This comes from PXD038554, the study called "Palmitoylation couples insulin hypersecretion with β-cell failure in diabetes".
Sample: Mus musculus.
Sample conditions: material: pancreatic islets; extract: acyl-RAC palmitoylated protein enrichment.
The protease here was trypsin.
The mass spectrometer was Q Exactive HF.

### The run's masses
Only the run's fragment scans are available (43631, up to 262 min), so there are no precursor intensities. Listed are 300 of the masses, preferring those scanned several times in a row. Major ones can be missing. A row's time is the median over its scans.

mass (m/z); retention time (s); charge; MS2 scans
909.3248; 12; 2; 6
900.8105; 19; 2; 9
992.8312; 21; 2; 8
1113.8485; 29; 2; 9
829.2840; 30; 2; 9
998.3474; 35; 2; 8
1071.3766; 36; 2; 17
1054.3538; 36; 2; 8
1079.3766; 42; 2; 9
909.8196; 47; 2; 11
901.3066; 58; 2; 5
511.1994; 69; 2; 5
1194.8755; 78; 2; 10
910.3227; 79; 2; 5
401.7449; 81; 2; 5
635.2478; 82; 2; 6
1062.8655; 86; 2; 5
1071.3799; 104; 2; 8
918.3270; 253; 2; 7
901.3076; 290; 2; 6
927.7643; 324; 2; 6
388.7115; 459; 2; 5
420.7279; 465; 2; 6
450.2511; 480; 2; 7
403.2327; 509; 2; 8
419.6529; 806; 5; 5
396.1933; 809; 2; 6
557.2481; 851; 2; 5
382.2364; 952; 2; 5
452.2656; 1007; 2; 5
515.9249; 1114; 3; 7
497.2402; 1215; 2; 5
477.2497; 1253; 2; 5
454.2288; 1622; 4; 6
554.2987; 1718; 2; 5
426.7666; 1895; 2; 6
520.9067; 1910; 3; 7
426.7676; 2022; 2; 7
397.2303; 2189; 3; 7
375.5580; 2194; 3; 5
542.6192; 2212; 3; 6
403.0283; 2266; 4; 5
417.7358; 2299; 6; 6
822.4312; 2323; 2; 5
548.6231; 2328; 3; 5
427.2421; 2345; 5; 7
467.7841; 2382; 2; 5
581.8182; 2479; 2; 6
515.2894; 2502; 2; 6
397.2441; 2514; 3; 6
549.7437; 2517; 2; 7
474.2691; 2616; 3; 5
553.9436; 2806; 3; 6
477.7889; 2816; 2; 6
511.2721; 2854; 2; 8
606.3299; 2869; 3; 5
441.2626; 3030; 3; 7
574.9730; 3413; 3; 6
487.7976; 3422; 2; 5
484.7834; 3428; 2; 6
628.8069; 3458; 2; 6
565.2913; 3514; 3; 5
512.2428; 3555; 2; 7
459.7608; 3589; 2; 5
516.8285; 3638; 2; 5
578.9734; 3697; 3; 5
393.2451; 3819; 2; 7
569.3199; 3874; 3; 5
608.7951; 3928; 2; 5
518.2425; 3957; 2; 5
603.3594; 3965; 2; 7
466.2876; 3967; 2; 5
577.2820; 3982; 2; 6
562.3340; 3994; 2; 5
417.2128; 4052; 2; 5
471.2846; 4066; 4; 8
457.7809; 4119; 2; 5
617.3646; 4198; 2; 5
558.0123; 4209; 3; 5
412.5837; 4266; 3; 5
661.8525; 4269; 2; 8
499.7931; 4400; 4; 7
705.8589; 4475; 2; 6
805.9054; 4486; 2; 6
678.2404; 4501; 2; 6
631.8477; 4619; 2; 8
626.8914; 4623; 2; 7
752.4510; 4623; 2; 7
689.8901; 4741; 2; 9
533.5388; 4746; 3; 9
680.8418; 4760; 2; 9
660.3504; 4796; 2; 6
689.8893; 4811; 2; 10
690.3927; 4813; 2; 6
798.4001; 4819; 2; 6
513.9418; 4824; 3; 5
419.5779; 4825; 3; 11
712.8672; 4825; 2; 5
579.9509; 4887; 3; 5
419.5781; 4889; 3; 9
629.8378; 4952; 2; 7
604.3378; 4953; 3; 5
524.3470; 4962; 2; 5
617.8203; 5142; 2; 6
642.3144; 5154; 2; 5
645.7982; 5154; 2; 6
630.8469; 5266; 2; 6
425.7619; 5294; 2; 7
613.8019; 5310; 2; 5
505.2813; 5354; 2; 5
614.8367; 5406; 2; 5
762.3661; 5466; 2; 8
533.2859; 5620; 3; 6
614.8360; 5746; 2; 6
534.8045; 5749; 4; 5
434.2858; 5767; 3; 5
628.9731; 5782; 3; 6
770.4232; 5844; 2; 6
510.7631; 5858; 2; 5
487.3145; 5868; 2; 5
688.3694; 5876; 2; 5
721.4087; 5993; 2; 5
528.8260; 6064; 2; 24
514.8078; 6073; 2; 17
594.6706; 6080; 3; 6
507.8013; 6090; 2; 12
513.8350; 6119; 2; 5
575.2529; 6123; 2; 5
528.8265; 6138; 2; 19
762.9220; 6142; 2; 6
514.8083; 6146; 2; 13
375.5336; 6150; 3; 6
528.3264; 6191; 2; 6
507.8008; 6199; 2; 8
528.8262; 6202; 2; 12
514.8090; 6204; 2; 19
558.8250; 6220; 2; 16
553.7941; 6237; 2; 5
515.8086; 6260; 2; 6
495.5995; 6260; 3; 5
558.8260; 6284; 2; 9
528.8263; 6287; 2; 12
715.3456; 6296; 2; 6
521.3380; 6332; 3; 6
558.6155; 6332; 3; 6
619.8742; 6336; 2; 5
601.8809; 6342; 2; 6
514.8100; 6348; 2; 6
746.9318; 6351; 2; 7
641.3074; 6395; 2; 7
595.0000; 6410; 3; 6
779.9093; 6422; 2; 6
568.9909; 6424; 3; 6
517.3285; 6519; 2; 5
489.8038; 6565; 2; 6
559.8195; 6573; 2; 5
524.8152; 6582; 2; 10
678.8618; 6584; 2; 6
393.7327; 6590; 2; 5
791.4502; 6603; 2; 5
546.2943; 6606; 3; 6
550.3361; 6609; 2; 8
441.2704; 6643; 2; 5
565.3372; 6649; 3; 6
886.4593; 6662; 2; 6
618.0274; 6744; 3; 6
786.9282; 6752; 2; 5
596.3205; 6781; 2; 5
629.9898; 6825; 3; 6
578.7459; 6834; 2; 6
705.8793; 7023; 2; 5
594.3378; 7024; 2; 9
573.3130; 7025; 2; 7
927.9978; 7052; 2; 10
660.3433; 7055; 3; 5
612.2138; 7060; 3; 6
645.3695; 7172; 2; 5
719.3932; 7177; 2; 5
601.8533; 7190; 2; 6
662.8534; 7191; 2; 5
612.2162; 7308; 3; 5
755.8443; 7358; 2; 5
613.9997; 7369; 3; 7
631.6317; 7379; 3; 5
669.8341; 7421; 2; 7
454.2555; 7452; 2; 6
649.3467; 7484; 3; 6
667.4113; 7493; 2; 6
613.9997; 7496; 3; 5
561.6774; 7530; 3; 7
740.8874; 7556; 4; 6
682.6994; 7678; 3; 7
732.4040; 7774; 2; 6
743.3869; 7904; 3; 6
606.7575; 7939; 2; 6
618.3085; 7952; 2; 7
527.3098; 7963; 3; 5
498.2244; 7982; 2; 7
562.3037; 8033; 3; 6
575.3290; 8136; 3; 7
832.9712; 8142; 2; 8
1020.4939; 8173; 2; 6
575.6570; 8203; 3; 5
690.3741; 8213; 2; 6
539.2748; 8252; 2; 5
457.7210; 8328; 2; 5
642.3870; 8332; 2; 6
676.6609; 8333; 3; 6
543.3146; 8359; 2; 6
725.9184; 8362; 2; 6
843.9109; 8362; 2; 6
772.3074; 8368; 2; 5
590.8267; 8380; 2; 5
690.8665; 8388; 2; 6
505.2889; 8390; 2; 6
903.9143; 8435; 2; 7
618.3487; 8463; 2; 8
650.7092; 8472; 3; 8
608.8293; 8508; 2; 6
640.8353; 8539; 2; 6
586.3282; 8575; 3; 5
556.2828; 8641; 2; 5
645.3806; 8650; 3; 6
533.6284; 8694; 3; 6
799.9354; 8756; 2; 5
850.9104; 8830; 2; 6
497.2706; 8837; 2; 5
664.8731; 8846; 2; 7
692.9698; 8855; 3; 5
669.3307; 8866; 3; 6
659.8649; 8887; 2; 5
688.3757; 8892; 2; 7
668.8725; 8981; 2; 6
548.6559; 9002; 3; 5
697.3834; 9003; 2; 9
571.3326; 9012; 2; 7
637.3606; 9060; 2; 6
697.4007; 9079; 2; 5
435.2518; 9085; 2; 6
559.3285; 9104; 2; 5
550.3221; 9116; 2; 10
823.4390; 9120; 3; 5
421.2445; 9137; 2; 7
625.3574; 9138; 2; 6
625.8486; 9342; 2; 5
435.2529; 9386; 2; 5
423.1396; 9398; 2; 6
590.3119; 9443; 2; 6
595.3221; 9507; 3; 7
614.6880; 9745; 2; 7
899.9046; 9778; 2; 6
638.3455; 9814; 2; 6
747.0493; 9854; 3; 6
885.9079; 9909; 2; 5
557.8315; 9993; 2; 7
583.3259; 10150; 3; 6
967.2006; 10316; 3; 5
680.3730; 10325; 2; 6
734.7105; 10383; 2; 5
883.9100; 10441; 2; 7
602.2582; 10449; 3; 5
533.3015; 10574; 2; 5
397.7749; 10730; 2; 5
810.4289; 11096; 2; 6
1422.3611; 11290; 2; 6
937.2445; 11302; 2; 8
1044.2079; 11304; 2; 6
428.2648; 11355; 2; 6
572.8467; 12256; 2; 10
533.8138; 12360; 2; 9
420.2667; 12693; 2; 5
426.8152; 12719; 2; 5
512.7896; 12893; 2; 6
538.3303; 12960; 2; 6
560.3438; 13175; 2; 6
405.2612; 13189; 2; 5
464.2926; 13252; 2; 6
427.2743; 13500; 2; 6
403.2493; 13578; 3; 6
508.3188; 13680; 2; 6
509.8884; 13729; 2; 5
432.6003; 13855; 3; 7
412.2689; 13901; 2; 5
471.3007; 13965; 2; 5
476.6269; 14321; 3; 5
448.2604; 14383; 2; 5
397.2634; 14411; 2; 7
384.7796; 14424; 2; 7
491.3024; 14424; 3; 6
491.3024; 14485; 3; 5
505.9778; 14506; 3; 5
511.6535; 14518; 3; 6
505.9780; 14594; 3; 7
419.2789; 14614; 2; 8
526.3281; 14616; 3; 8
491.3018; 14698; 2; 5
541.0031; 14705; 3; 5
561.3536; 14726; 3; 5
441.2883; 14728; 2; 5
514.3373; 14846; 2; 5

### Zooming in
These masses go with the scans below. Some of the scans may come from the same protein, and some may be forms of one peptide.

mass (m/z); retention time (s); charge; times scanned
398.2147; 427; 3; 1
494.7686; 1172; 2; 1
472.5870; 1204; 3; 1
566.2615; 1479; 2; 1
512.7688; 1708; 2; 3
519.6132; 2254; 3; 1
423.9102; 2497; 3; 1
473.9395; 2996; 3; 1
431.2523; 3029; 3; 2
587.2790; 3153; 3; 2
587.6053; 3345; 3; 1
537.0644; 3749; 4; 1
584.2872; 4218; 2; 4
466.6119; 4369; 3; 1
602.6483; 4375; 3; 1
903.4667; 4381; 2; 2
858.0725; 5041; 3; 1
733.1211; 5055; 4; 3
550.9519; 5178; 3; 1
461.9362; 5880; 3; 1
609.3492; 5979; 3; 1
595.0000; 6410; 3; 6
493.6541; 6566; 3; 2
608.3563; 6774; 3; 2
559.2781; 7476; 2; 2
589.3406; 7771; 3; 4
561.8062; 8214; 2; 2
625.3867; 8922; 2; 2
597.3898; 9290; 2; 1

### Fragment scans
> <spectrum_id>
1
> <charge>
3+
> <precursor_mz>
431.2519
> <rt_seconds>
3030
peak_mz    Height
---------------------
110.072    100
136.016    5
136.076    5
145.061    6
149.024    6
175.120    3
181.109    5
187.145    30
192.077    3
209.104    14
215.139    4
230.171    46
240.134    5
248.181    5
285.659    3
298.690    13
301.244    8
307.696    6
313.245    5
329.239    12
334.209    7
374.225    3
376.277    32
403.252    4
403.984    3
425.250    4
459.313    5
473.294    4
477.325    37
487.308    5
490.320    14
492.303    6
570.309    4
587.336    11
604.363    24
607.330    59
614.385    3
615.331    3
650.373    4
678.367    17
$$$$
Plausible peptides:
- [TMT6plex]-VYDAHTK[TMT6plex], confident, 99%
Fragment matches:
imm(H): 110.072
imm(Y): 136.076
internal AH-CO: 181.109
internal AH: 209.104
whole tag: 230.171
y3-H2O^2: 298.690
a1: 301.244
y3^2: 307.696
b1: 329.239
y4-H2O^2: 334.209
y1: 376.277
precursor-H2O^3: 425.250
y2-H2O: 459.313
y2: 477.325
b2: 492.303
b3: 607.330
y3: 614.385
a4: 650.373
b4: 678.367

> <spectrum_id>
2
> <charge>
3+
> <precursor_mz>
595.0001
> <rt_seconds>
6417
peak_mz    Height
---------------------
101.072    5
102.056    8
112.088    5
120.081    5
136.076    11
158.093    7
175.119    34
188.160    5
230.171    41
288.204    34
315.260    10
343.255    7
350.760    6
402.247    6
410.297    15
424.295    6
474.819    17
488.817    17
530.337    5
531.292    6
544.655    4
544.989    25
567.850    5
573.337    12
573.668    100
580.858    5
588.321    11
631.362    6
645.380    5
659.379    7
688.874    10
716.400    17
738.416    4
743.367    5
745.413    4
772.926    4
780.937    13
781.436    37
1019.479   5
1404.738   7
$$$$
Plausible peptides:
- [TMT6plex]-IK[TMT6plex]FEM[Oxidation]EQ[Deamidated]NLR, probable, 90%
- [TMT6plex]-IK[TMT6plex]FEM[Oxidation]EQN[Deamidated]LR, unlikely, 5%
Too few site-determining ions to place the modification firmly.
Fragment matches, taking the likeliest candidate:
imm(E): 102.056
imm(R-NH3): 112.088
imm(F): 120.081
y1-NH3: 158.093
y1: 175.119
whole tag: 230.171
y2: 288.204
a1: 315.260
b1: 343.255
b2^2: 350.760
y3: 402.247
b3^2: 424.295
b4^2: 488.817
y4: 531.292
precursor-CH4SO^3: 573.668
y6-CH4SO: 743.367
y8-CH4SO: 1019.479

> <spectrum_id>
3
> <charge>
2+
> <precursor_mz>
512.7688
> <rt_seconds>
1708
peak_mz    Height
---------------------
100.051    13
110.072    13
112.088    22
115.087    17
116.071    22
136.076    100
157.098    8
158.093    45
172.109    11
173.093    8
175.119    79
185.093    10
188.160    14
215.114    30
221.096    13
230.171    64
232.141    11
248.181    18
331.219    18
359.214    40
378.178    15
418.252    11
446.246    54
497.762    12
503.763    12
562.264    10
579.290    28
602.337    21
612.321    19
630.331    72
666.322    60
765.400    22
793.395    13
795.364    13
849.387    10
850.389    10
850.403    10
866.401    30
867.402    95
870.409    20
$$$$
Plausible peptides:
- [TMT6plex]-Q[Deamidated]SPSYGR, confident, 99%
Fragment matches:
imm(R-NH3): 112.088
imm(Y): 136.076
internal SP-CO: 157.098
y1-NH3: 158.093
y1: 175.119
internal SP: 185.093
y2-NH3: 215.114
whole tag: 230.171
y2: 232.141
a1: 331.219
b1: 359.214
y3-NH3: 378.178
a2: 418.252
b2: 446.246
precursor-H2O^2: 503.763
y5-NH3: 562.264
y5: 579.290
a4: 602.337
b4-H2O: 612.321
b4: 630.331
y6: 666.322
a5: 765.400
b5: 793.395

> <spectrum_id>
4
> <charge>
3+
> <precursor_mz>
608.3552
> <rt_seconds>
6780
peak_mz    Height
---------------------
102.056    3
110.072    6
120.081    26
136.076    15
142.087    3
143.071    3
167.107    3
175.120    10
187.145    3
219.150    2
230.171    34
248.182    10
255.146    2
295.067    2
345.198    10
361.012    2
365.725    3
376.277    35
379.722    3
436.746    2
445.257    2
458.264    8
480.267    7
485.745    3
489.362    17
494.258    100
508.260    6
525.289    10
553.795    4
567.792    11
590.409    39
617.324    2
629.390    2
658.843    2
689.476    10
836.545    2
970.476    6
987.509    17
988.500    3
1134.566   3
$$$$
Plausible peptides:
- [TMT6plex]-RTAAENDFVTLK[TMT6plex], confident, 99%
Fragment matches:
imm(E): 102.056
imm(F): 120.081
whole tag: 230.171
y1: 376.277
b5^2: 379.722
b6^2: 436.746
b7-NH3^2: 485.745
y2: 489.362
b7^2: 494.258
b8^2: 567.792
y3: 590.409
b9^2: 617.324
b4: 629.390
b10-H2O^2: 658.843
y4: 689.476
y5: 836.545
b7-NH3: 970.476
b7: 987.509
b8: 1134.566

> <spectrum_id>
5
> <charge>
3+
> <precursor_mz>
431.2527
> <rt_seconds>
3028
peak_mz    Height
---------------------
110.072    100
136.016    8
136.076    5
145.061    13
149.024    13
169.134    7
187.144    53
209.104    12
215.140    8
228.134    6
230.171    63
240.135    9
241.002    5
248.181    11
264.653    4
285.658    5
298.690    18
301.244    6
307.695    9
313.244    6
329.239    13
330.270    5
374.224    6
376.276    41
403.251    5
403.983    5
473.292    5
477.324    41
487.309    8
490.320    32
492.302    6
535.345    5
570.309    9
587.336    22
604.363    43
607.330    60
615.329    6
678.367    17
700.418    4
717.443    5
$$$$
The same precursor as scan 1 and at about the same time. Shared peaks include that scan's b1, b2, b3, b4, y1, y2 and y3^2.
Plausible peptides:
- [TMT6plex]-VYDAHTK[TMT6plex], confident, 99%
Fragment matches:
imm(H): 110.072
imm(Y): 136.076
internal AH: 209.104
whole tag: 230.171
y3-H2O^2: 298.690
a1: 301.244
y3^2: 307.695
b1: 329.239
y1: 376.276
y2: 477.324
b2: 492.302
b3: 607.330
b4: 678.367

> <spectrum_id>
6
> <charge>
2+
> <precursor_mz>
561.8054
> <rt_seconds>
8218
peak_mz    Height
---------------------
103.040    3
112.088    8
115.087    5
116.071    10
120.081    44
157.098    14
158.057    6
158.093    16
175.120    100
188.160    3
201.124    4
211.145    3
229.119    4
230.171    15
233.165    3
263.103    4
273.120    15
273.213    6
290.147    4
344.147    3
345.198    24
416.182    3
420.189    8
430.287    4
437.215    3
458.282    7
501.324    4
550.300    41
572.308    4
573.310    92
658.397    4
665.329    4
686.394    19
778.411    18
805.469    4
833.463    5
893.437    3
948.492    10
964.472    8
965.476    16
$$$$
Plausible peptides:
- [TMT6plex]-DLDIFDR, confident, 99%
Fragment matches:
imm(R-NH3): 112.088
imm(F): 120.081
y1-NH3: 158.093
y1: 175.120
internal LD-CO: 201.124
internal LD: 229.119
whole tag: 230.171
internal FD: 263.103
y2-NH3: 273.120
y2: 290.147
b1: 345.198
y3-NH3: 420.189
a2: 430.287
y3: 437.215
b2: 458.282
y4: 550.300
b3: 573.310
a4: 658.397
y5: 665.329
b4: 686.394
y6: 778.411
a5: 805.469
b5: 833.463
b6: 948.492

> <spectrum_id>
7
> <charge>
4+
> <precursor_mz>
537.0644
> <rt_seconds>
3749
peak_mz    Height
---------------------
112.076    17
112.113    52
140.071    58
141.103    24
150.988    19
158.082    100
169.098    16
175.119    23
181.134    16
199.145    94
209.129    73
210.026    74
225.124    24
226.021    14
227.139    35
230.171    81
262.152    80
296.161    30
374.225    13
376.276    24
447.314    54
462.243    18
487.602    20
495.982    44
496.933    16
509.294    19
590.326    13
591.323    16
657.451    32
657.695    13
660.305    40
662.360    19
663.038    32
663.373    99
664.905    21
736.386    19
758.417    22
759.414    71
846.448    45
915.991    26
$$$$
Plausible peptides:
- [TMT6plex]-EGEDNSK[TMT6plex]RNPIAK[TMT6plex], probable, 90%
Fragment matches:
whole tag: 230.171
y1: 376.276
y2: 447.314
y9^3: 495.982
b9^3: 496.933
y4: 657.451
b4: 660.305
b9-NH3^2: 736.386

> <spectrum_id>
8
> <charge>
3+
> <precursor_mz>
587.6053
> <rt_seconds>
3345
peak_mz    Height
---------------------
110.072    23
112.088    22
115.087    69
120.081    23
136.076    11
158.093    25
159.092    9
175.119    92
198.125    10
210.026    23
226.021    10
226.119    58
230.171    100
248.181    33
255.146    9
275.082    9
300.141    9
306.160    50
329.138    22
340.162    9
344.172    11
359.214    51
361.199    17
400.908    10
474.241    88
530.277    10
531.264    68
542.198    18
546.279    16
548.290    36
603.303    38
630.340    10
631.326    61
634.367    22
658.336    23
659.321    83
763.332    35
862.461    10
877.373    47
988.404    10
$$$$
Plausible peptides:
- [TMT6plex]-EN[Deamidated]GQPQNC[Carbamidomethyl]GGQWR, confident, 99%
Fragment matches:
imm(R-NH3): 112.088
y1-NH3: 158.093
imm(W): 159.092
y1: 175.119
internal QP-CO: 198.125
internal QP: 226.119
whole tag: 230.171
internal NC[Carbamidomethyl]: 275.082
internal PQN: 340.162
y2-NH3: 344.172
b1: 359.214
y2: 361.199
b2: 474.241
b3: 531.264
y4: 546.279
y5: 603.303
a4: 631.326
b4: 659.321
y6: 763.332
y7: 877.373
y8-NH3: 988.404

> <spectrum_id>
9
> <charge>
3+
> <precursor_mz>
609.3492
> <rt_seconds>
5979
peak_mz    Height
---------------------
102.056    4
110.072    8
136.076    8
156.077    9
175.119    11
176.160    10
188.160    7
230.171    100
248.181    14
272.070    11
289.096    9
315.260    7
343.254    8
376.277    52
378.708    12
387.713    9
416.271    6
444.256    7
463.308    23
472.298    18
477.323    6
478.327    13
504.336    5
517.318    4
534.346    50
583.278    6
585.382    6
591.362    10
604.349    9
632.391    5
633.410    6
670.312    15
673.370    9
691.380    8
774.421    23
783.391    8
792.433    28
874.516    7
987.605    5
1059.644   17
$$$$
Plausible peptides:
- [TMT6plex]-SVTSSTISSNVASK[TMT6plex], confident, 99%
Fragment matches:
whole tag: 230.171
y1: 376.277
b2: 416.271
y2: 463.308
b3: 517.318
y3: 534.346
b4: 604.349
y4: 633.410
b5-H2O: 673.370
b5: 691.380
b6-H2O: 774.421
b6: 792.433

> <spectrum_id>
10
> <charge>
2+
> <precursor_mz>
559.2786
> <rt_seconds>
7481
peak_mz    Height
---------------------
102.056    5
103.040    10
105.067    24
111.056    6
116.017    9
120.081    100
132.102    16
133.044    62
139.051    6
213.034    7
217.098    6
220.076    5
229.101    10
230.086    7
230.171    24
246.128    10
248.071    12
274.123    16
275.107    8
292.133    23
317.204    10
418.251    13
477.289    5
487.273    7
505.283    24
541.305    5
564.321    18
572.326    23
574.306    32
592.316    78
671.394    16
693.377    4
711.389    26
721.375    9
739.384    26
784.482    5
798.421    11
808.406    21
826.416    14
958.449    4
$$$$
Plausible peptides:
- [TMT6plex]-STSSFSC[Carbamidomethyl]L, confident, 99%
Fragment matches:
imm(F): 120.081
y1: 132.102
imm(C(cam)): 133.044
internal SC[Carbamidomethyl]-CO: 220.076
whole tag: 230.171
internal SC[Carbamidomethyl]: 248.071
y2-H2O: 274.123
y2: 292.133
b1: 317.204
b2: 418.251
a3: 477.289
b3-H2O: 487.273
b3: 505.283
a4: 564.321
b4-H2O: 574.306
b4: 592.316
a5: 711.389
b5-H2O: 721.375
b5: 739.384
a6: 798.421
b6-H2O: 808.406
b6: 826.416

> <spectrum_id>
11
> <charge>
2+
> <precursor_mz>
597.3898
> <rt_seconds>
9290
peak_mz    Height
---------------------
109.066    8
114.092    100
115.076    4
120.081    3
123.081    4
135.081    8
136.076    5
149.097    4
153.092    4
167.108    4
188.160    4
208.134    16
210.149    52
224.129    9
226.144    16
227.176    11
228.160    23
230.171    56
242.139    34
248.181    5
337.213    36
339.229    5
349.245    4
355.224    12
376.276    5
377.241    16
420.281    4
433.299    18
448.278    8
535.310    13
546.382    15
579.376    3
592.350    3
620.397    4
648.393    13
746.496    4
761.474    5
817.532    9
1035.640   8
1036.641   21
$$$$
Plausible peptides:
- [TMT6plex]-FASLIGK[TMT6plex], confident, 99%
Fragment matches:
imm(F): 120.081
whole tag: 230.171
a1: 349.245
y1: 376.276
b1: 377.241
a2: 420.281
y2: 433.299
b2: 448.278
b3: 535.310
y3: 546.382
a4: 620.397
b4: 648.393
y5: 746.496
b5: 761.474
y6: 817.532

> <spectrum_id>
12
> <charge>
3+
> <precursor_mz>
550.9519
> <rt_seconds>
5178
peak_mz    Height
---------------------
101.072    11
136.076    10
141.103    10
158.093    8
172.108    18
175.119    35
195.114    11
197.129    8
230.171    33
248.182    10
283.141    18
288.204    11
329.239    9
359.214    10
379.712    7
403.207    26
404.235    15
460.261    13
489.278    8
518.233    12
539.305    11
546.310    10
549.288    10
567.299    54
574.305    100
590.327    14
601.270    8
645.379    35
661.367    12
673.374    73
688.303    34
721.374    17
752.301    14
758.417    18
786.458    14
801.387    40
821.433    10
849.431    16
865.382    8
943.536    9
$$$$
Plausible peptides:
- [TMT6plex]-ETNVILSM[Oxidation]DNNR, confident, 99%
Fragment matches:
y1-NH3: 158.093
y1: 175.119
whole tag: 230.171
b1: 359.214
y3: 403.207
b2: 460.261
y4: 518.233
a3: 546.310
b3: 574.305
y5-CH4SO: 601.270
a4: 645.379
b4: 673.374
y6-CH4SO: 688.303
y6: 752.301
b5: 786.458
y7-CH4SO: 801.387
y7: 865.382

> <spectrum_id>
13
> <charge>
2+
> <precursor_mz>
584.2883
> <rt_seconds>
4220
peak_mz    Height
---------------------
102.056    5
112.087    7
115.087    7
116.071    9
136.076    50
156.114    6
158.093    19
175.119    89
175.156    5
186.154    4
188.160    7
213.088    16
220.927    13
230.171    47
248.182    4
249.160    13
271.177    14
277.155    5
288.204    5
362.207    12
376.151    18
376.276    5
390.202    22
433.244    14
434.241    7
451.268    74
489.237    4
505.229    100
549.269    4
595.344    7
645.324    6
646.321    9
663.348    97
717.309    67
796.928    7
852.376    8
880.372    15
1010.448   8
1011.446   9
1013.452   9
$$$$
Plausible peptides:
- [TMT6plex]-C[Carbamidomethyl]DPDYLR, confident, 99%
Fragment matches:
imm(R-NH3): 112.087
imm(Y): 136.076
y1-NH3: 158.093
y1: 175.119
internal DP: 213.088
whole tag: 230.171
internal YL-CO: 249.160
y2-NH3: 271.177
internal YL: 277.155
y2: 288.204
a1: 362.207
internal PDY: 376.151
b1: 390.202
y3-NH3: 434.241
y3: 451.268
internal PDYL: 489.237
b2: 505.229
y4-NH3: 549.269
y5-NH3: 646.321
y5: 663.348
b4: 717.309
a5: 852.376
b5: 880.372

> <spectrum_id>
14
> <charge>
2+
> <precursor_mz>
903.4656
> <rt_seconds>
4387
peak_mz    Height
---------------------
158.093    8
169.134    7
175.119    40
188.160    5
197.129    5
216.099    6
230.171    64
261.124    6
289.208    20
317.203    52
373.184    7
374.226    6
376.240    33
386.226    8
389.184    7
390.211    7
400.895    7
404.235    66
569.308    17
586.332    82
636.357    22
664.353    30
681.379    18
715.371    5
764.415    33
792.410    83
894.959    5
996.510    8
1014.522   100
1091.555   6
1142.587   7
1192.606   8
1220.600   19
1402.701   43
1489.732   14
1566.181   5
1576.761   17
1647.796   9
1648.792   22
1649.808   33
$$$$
Plausible peptides:
- [TMT6plex]-SSPYQPTTEPVSQR, confident, 99%
Fragment matches:
y1-NH3: 158.093
internal PV-CO: 169.134
y1: 175.119
internal PV: 197.129
internal SQ: 216.099
whole tag: 230.171
internal PY: 261.124
a1: 289.208
b1: 317.203
y3-NH3: 373.184
a2: 376.240
b2-H2O: 386.226
internal PYQ: 389.184
y3: 390.211
b2: 404.235
y5-NH3: 569.308
y5: 586.332
a4: 636.357
b4: 664.353
y6: 715.371
a5: 764.415
b5: 792.410
precursor-NH3^2: 894.959
y9-H2O: 996.510
y9: 1014.522
b8: 1091.555
y10: 1142.587
a9: 1192.606
b9: 1220.600
y12: 1402.701
y13: 1489.732

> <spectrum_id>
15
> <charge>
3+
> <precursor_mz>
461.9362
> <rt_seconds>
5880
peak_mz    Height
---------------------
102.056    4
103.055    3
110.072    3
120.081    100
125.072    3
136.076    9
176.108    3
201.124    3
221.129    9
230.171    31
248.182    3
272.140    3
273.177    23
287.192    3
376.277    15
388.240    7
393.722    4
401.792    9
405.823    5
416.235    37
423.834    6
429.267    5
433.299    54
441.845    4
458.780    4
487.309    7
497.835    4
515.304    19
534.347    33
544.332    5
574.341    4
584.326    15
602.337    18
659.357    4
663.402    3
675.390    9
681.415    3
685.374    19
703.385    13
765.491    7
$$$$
Plausible peptides:
- [TMT6plex]-GEVSTFTGK[TMT6plex], confident, 99%
Fragment matches:
imm(E): 102.056
imm(F): 120.081
whole tag: 230.171
b1: 287.192
y1: 376.277
a2: 388.240
b2: 416.235
y2: 433.299
a3: 487.309
b3: 515.304
y3: 534.347
a4: 574.341
b4-H2O: 584.326
b4: 602.337
y4-H2O: 663.402
a5: 675.390
y4: 681.415
b5-H2O: 685.374
b5: 703.385

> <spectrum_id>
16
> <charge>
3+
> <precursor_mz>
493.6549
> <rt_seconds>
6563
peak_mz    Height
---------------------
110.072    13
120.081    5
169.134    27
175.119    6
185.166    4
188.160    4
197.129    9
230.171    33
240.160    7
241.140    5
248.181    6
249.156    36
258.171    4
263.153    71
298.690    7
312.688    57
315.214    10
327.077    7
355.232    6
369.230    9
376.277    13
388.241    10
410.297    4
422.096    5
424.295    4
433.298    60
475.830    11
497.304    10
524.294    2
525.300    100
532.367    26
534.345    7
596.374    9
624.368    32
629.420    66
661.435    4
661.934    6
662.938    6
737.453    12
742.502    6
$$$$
Plausible peptides:
- [TMT6plex]-GTHVIIPVGK[TMT6plex], confident, 99%
Fragment matches:
imm(H): 110.072
internal PV-CO: 169.134
internal PV: 197.129
whole tag: 230.171
y3-NH3^2: 258.171
b3^2: 263.153
b4^2: 312.688
y4^2: 315.214
b5^2: 369.230
y1: 376.277
b2: 388.241
y2: 433.298
a3: 497.304
b3: 525.300
y3: 532.367
a4: 596.374
b4: 624.368
y4: 629.420
b5: 737.453
y5: 742.502

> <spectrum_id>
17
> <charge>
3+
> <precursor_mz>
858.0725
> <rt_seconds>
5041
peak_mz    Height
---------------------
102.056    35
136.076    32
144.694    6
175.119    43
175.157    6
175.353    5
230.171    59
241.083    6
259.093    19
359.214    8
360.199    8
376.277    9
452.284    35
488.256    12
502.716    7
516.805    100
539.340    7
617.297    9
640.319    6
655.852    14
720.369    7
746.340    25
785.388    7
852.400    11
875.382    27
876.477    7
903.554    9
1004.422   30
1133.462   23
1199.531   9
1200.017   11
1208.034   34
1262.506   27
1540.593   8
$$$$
Plausible peptides:
- [TMT6plex]-EEEEEEEEYDEGSNLK[TMT6plex]R, confident, 99%
Fragment matches:
imm(E): 102.056
imm(Y): 136.076
y1: 175.119
whole tag: 230.171
internal EE-H2O: 241.083
internal EE: 259.093
b1: 359.214
y6^2: 452.284
b2: 488.256
y7^2: 516.805
b3: 617.297
y9^2: 655.852
y10^2: 720.369
b4: 746.340
precursor-NH3^3: 852.400
b5: 875.382
y6: 903.554
b6: 1004.422
b7: 1133.462
b16^2: 1199.531
b8: 1262.506
b10: 1540.593

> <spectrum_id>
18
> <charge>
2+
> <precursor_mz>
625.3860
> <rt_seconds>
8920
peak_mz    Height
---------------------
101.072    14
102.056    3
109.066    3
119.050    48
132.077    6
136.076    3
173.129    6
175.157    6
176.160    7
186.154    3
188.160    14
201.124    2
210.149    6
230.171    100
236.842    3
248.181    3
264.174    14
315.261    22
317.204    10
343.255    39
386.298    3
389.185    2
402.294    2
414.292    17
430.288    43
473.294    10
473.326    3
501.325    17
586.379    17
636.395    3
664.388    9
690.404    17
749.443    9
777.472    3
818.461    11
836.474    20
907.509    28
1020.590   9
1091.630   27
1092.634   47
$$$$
Plausible peptides:
- [TMT6plex]-LASYLD[Dehydrated]K[TMT6plex], probable, 90%
Fragment matches:
imm(Y): 136.076
whole tag: 230.171
a1: 315.261
b1: 343.255
a2: 386.298
b2: 414.292
y2: 473.294
a3: 473.326
b3: 501.325
y3: 586.379
a4: 636.395
b4: 664.388
y4: 749.443
b5: 777.472
y5-H2O: 818.461
y5: 836.474
y6: 907.509

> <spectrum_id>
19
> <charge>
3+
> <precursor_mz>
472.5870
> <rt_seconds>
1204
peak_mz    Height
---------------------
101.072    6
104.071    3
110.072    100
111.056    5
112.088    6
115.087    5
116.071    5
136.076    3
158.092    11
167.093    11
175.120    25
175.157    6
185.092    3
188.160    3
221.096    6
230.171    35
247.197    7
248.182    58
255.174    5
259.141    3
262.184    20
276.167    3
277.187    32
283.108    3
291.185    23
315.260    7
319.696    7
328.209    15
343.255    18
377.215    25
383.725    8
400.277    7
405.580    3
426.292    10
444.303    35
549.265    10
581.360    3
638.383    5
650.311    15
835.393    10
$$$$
Plausible peptides:
- [TMT6plex]-ITHGQTGDTTR, confident, 99%
Fragment matches:
imm(Q): 101.072
imm(H): 110.072
imm(R-NH3): 112.088
y1-NH3: 158.092
y1: 175.120
whole tag: 230.171
y2-NH3: 259.141
y2: 276.167
b3^2: 291.185
a1: 315.260
b4^2: 319.696
b1: 343.255
y3: 377.215
b5^2: 383.725
b2-H2O: 426.292
b2: 444.303
y5: 549.265
b3: 581.360
b4: 638.383
y6: 650.311
y8: 835.393

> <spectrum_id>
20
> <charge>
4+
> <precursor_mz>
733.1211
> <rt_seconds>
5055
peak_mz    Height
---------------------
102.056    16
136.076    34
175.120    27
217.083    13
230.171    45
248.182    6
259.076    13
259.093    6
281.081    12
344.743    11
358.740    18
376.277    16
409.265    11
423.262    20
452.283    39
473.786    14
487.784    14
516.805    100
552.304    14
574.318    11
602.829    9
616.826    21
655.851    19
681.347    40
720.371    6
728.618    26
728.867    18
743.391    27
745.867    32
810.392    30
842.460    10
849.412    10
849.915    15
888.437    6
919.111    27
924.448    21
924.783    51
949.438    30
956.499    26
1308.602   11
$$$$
Relative to scan 17, the neutral mass is about 357.26 Da heavier. The peaks in common include that scan's y1, y6^2, y7^2, y9^2 and y10^2.
Plausible peptides:
- [TMT6plex]-K[TMT6plex]EEEEEEEEYDEGSNLK[TMT6plex]R, confident, 99%
Fragment matches:
imm(E): 102.056
imm(Y): 136.076
y1: 175.120
whole tag: 230.171
internal EE: 259.093
b2^2: 358.740
b3^2: 423.262
y6^2: 452.283
b4^2: 487.784
y7^2: 516.805
b5^2: 552.304
y8^2: 574.318
b6^2: 616.826
y9^2: 655.851
b7^2: 681.347
y10^2: 720.371
precursor-H2O^4: 728.618
precursor-NH3^4: 728.867
b8^2: 745.867
b9^2: 810.392
y12^2: 849.412
y12^2+i: 849.915
b11^2: 949.438

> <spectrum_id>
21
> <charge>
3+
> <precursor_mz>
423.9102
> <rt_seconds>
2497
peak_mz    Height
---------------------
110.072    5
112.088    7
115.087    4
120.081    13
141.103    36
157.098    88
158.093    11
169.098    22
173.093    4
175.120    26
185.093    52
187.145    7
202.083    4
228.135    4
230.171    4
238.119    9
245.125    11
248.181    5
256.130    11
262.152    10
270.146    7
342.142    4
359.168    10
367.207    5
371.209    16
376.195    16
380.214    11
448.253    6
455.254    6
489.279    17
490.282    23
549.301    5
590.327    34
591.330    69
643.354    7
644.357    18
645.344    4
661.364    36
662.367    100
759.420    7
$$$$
Plausible peptides:
- [TMT6plex]-RTSFTSVSR, probable, 90%
Fragment matches:
imm(R-NH3): 112.088
imm(F): 120.081
y1-NH3: 158.093
y1: 175.120
whole tag: 230.171
y2-NH3: 245.125
y2: 262.152
y4: 448.253
b6^2: 455.254
y5: 549.301

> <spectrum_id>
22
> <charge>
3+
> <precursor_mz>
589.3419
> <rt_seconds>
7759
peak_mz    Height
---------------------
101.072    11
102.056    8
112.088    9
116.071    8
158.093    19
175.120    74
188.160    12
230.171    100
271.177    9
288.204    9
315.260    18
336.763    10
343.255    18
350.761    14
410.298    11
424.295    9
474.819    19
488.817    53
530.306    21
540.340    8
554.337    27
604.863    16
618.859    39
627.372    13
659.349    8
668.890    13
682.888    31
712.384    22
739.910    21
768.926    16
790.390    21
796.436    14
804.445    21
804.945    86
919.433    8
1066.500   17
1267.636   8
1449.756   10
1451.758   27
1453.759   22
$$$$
Relative to scan 2, the neutral mass is about 16.97 Da lighter. The peaks in common include that scan's b1, b2^2, b3^2, b4^2, y1 and y2.
Plausible peptides:
- [TMT6plex]-IK[TMT6plex]FEMEQNLR, confident, 99%
Fragment matches:
imm(Q): 101.072
imm(E): 102.056
imm(R-NH3): 112.088
y1-NH3: 158.093
y1: 175.120
whole tag: 230.171
y2-NH3: 271.177
y2: 288.204
a1: 315.260
b1: 343.255
b2^2: 350.761
b3^2: 424.295
b4^2: 488.817
y4: 530.306
b5^2: 554.337
b6^2: 618.859
y5: 659.349
b7^2: 682.888
y9^2: 712.384
b8^2: 739.910
y6: 790.390
y7: 919.433
y8: 1066.500

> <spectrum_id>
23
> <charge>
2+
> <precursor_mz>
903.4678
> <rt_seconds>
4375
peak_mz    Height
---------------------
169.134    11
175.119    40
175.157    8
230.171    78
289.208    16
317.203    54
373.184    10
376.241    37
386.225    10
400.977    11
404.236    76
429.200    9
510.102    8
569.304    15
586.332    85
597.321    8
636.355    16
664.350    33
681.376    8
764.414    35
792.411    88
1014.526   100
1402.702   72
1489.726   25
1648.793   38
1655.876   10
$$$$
Same precursor as scan 14 and at about the same time. Shared peaks include that scan's b2, b4, b5, y1, y5, y9, y12 and y13.
Plausible peptides:
- [TMT6plex]-SSPYQPTTEPVSQR, probable, 90%
Fragment matches:
y1: 175.119
whole tag: 230.171
a1: 289.208
b1: 317.203
y3-NH3: 373.184
a2: 376.241
b2-H2O: 386.225
b2: 404.236
internal PTTE: 429.200
y5-NH3: 569.304
y5: 586.332
a4: 636.355
b4: 664.350
a5: 764.414
b5: 792.411
y9: 1014.526
y12: 1402.702
y13: 1489.726

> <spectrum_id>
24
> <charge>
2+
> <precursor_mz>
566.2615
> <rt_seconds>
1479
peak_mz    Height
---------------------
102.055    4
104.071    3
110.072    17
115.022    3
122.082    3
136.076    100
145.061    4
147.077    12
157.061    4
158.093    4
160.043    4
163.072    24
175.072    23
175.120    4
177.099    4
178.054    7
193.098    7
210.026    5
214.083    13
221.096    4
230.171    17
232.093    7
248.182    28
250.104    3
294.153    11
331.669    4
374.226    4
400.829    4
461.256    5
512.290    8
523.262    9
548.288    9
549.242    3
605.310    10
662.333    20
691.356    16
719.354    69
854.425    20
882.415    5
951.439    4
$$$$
Plausible peptides:
- [TMT6plex]-GSSSGGGYSSG, confident, 99%
Fragment matches:
imm(Y): 136.076
y2-H2O: 145.061
internal SS-CO: 147.077
internal SS-H2O: 157.061
y2: 163.072
internal SS: 175.072
whole tag: 230.171
y3-H2O: 232.093
y3: 250.104
b2: 374.226
b3: 461.256
b4: 548.288
b5: 605.310
b6: 662.333
a7: 691.356
b7: 719.354
a8: 854.425
b8: 882.415
b9-H2O: 951.439

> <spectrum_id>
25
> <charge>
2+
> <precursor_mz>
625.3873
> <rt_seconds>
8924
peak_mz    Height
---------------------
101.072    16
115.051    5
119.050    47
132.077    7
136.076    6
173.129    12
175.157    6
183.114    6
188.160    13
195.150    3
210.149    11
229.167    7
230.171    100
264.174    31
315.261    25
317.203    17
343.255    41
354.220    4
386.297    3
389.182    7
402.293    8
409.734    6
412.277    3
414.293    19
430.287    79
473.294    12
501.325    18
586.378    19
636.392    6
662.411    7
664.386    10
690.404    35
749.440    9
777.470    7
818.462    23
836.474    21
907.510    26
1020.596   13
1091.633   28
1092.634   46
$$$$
The same precursor as scan 18 and at about the same time. Recurring here: that scan's b3, b4, b5, y2, y3, y4, y5 and y6.
Plausible peptides:
- [TMT6plex]-LASYLD[Dehydrated]K[TMT6plex], probable, 90%
Fragment matches:
imm(Y): 136.076
whole tag: 230.171
a1: 315.261
b1: 343.255
a2: 386.297
y5-H2O^2: 409.734
b2: 414.293
y2: 473.294
b3: 501.325
y3: 586.378
a4: 636.392
b4: 664.386
y4: 749.440
b5: 777.470
y5-H2O: 818.462
y5: 836.474
y6: 907.510

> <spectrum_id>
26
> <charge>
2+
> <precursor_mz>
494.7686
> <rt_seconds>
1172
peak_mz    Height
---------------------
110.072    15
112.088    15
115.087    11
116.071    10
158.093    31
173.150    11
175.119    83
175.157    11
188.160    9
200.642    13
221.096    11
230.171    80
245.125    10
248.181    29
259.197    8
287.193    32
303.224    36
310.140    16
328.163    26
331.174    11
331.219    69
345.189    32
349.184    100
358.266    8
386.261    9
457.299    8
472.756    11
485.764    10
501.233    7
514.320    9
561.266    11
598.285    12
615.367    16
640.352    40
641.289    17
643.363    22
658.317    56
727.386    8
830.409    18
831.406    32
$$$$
Plausible peptides:
- [TMT6plex]-TPPDSSR, confident, 98%
Fragment matches:
imm(R-NH3): 112.088
y1-NH3: 158.093
y1: 175.119
whole tag: 230.171
y2-NH3: 245.125
a1: 303.224
internal PPD: 310.140
y3-H2O: 331.174
b1: 331.219
y3: 349.184
precursor-H2O^2: 485.764
y5: 561.266
b4: 640.352
y6-NH3: 641.289
y6: 658.317
b5: 727.386

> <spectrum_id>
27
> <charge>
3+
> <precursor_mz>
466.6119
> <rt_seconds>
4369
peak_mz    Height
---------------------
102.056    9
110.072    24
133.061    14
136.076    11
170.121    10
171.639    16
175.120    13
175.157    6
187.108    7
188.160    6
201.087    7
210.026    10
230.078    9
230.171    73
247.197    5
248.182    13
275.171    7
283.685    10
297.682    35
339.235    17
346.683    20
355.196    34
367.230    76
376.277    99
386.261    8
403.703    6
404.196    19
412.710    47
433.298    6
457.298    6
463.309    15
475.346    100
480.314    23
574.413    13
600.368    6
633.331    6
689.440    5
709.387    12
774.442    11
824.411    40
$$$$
Plausible peptides:
- [TMT6plex]-HLNDDVVK[TMT6plex], confident, 99%
Fragment matches:
imm(H): 110.072
internal ND: 230.078
whole tag: 230.171
b3^2: 297.682
a1: 339.235
b4-NH3^2: 346.683
b4^2: 355.196
b1: 367.230
y1: 376.277
b5-H2O^2: 403.703
b5-NH3^2: 404.196
b5^2: 412.710
y2: 475.346
b2: 480.314
y3: 574.413
y4: 689.440
b4: 709.387
b5: 824.411

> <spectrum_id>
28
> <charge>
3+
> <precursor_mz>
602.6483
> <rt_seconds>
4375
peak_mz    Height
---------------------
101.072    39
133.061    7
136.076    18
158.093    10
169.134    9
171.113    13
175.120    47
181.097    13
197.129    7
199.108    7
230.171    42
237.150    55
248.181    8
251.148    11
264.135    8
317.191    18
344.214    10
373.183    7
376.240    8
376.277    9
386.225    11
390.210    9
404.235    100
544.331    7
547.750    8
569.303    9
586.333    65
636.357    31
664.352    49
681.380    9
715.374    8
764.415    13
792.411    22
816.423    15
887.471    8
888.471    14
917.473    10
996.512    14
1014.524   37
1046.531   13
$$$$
The same neutral mass as scan 23, in a different charge state and at about the same time. Shared peaks include that scan's b2, b4, b5, y1, y5 and y9.
Plausible peptides:
- [TMT6plex]-SSPYQPTTEPVSQR, confident, 99%
Fragment matches:
imm(Q): 101.072
imm(Y): 136.076
y1-NH3: 158.093
internal PV-CO: 169.134
internal PT-CO: 171.113
y1: 175.120
internal PT-H2O: 181.097
internal PV: 197.129
internal PT: 199.108
whole tag: 230.171
y3-NH3: 373.183
a2: 376.240
b2-H2O: 386.225
y3: 390.210
b2: 404.235
y5-NH3: 569.303
y5: 586.333
a4: 636.357
b4: 664.352
y6: 715.374
a5: 764.415
b5: 792.411
y7: 816.423
y8: 917.473
y9-H2O: 996.512
y9: 1014.524

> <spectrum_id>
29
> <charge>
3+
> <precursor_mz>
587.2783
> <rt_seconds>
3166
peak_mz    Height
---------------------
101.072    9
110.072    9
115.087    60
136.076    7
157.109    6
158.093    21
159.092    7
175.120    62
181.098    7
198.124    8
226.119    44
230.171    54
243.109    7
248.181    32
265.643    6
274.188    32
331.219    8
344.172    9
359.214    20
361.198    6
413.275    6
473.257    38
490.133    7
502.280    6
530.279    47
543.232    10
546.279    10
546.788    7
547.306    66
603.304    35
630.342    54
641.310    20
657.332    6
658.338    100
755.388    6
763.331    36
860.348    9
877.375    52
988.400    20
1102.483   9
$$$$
Relative to scan 8, this peptide measures about 0.98 Da lighter. The peaks in common include that scan's b1, y1, y2, y4, y5, y6 and y7. Moved by the same mass: that scan's b2 to 473.257, b3 to 530.279, b4 to 658.338.
Plausible peptides:
- [TMT6plex]-ENGQPQNC[Carbamidomethyl]GGQWR, confident, 99%
Fragment matches:
imm(Q): 101.072
y1-H2O: 157.109
y1-NH3: 158.093
imm(W): 159.092
y1: 175.120
internal QP-CO: 198.124
internal QP: 226.119
whole tag: 230.171
internal QN: 243.109
a1: 331.219
y2-NH3: 344.172
b1: 359.214
y2: 361.198
b2: 473.257
a3: 502.280
b3: 530.279
y9-NH3^2: 543.232
y4: 546.279
y5: 603.304
a4: 630.342
b4-NH3: 641.310
b4: 658.338
b5: 755.388
y6: 763.331
y7-NH3: 860.348
y7: 877.375
y8-NH3: 988.400
y9: 1102.483

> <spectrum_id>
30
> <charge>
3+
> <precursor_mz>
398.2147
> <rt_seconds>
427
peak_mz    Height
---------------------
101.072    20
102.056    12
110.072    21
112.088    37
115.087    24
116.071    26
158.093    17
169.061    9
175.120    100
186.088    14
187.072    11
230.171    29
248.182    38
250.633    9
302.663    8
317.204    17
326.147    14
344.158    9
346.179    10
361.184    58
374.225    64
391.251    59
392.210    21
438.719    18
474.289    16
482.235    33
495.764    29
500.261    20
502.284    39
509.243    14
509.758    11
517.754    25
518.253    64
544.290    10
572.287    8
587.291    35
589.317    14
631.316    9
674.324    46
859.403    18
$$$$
Plausible peptides:
- [TMT6plex]-SGQSSRGER, confident, 99%
Fragment matches:
imm(Q): 101.072
imm(E): 102.056
imm(R-NH3): 112.088
y1-NH3: 158.093
internal GE-H2O: 169.061
y1: 175.120
internal GQ: 186.088
internal GE: 187.072
whole tag: 230.171
y4-NH3^2: 250.633
y5^2: 302.663
b1: 317.204
y3-NH3: 344.158
y6^2: 346.179
y3: 361.184
b2: 374.225
precursor-H2O^3: 392.210
y8^2: 438.719
a3: 474.289
y4-NH3: 500.261
b3: 502.284
b8^2: 509.758
b4-NH3: 572.287
y5-NH3: 587.291
b4: 589.317
y6-NH3: 674.324
y8-NH3: 859.403

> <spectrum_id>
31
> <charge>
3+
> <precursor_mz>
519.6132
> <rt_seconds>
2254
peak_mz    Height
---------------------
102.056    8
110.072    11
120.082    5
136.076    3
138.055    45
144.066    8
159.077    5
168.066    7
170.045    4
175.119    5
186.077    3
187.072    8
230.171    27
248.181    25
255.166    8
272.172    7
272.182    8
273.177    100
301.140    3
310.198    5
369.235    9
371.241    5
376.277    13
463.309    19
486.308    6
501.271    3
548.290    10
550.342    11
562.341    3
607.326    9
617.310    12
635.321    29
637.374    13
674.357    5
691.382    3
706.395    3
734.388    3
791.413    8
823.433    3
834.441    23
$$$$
Plausible peptides:
- [TMT6plex]-SSSGSVGESSSK[TMT6plex], confident, 99%
Fragment matches:
imm(E): 102.056
whole tag: 230.171
y1: 376.277
y2: 463.309
b4: 548.290
y3: 550.342
a5: 607.326
b5-H2O: 617.310
b5: 635.321
y4: 637.374
a6: 706.395
b6: 734.388
b7: 791.413
y6: 823.433

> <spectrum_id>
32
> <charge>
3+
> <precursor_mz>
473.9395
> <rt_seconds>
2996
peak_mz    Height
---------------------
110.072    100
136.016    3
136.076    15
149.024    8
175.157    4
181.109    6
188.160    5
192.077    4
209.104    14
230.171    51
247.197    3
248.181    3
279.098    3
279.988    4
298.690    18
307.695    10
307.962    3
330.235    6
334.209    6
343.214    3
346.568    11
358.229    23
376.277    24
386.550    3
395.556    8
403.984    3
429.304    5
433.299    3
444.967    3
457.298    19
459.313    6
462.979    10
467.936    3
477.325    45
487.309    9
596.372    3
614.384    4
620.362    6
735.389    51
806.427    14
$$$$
Against scan 5, this peptide measures about 128.06 Da heavier. The peaks in common include scan 5's y1, y2 and y3^2. Moved by the same mass: that scan's b1 to 457.298 (b2 here), b2 to 620.362 (b3 here), b3 to 735.389 (b4 here), b4 to 806.427 (b5 here).
Plausible peptides:
- [TMT6plex]-QVYDAHTK[TMT6plex], confident, 99%
Fragment matches:
imm(H): 110.072
imm(Y): 136.076
internal AH-CO: 181.109
internal AH: 209.104
whole tag: 230.171
internal YD: 279.098
y3-H2O^2: 298.690
y3^2: 307.695
a1: 330.235
y4-H2O^2: 334.209
y4^2: 343.214
b1: 358.229
y1: 376.277
a2: 429.304
b2: 457.298
y2-H2O: 459.313
precursor-H2O^3: 467.936
y2: 477.325
y3-H2O: 596.372
y3: 614.384
b3: 620.362
b4: 735.389
b5: 806.427

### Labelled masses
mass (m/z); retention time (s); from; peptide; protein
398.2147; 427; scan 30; [TMT6plex]-SGQSSRGER; -
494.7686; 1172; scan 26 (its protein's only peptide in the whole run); [TMT6plex]-TPPDSSR; Syt5 (rests on one peptide)
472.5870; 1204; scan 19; [TMT6plex]-ITHGQTGDTTR; -
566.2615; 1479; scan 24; [TMT6plex]-GSSSGGGYSSG; -
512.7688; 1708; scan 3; [TMT6plex]-Q[Deamidated]SPSYGR; -
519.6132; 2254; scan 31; [TMT6plex]-SSSGSVGESSSK[TMT6plex]; -
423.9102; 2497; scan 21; [TMT6plex]-RTSFTSVSR; -
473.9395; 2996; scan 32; [TMT6plex]-QVYDAHTK[TMT6plex]; Cav1
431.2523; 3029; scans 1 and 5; [TMT6plex]-VYDAHTK[TMT6plex]; Cav1
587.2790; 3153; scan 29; [TMT6plex]-ENGQPQNC[Carbamidomethyl]GGQWR; -
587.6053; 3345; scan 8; [TMT6plex]-EN[Deamidated]GQPQNC[Carbamidomethyl]GGQWR; -
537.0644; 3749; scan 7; [TMT6plex]-EGEDNSK[TMT6plex]RNPIAK[TMT6plex]; -
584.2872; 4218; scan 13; [TMT6plex]-C[Carbamidomethyl]DPDYLR; Cmtm4
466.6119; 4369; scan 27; [TMT6plex]-HLNDDVVK[TMT6plex]; Cav1
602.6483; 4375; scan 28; [TMT6plex]-SSPYQPTTEPVSQR; Cmtm4
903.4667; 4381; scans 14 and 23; [TMT6plex]-SSPYQPTTEPVSQR; Cmtm4
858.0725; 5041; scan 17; [TMT6plex]-EEEEEEEEYDEGSNLK[TMT6plex]R; Mlec
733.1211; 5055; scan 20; [TMT6plex]-K[TMT6plex]EEEEEEEEYDEGSNLK[TMT6plex]R; Mlec
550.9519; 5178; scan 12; [TMT6plex]-ETNVILSM[Oxidation]DNNR; -
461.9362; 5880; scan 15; [TMT6plex]-GEVSTFTGK[TMT6plex]; Mlec
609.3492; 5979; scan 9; [TMT6plex]-SVTSSTISSNVASK[TMT6plex]; -
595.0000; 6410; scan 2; [TMT6plex]-IK[TMT6plex]FEM[Oxidation]EQ[Deamidated]NLR (site uncertain); -
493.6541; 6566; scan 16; [TMT6plex]-GTHVIIPVGK[TMT6plex]; -
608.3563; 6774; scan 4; [TMT6plex]-RTAAENDFVTLK[TMT6plex]; -
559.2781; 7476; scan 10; [TMT6plex]-STSSFSC[Carbamidomethyl]L; -
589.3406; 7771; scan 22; [TMT6plex]-IK[TMT6plex]FEMEQNLR; -
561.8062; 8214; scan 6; [TMT6plex]-DLDIFDR; Mlec
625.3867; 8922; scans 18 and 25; [TMT6plex]-LASYLD[Dehydrated]K[TMT6plex]; -
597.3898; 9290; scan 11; [TMT6plex]-FASLIGK[TMT6plex]; -

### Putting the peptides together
- Scans 1, 5, 27 and 32: 3 peptides of Caveolin-1 (Cav1, P49817). These scans cover residues 40-47 and 58-65 of its 178 residues.
- Scans 6, 15, 17 and 20: 4 peptides of Malectin (Mlec, Q6ZQI3). These scans cover residues 151-157, 181-189 and 229-246 of its 291 residues.
- Scans 13, 14, 23 and 28: 2 peptides of CKLF-like MARVEL transmembrane domain-containing protein 4 (Cmtm4, Q8CJ61). These scans cover residues 24-37 and 45-51 of its 208 residues.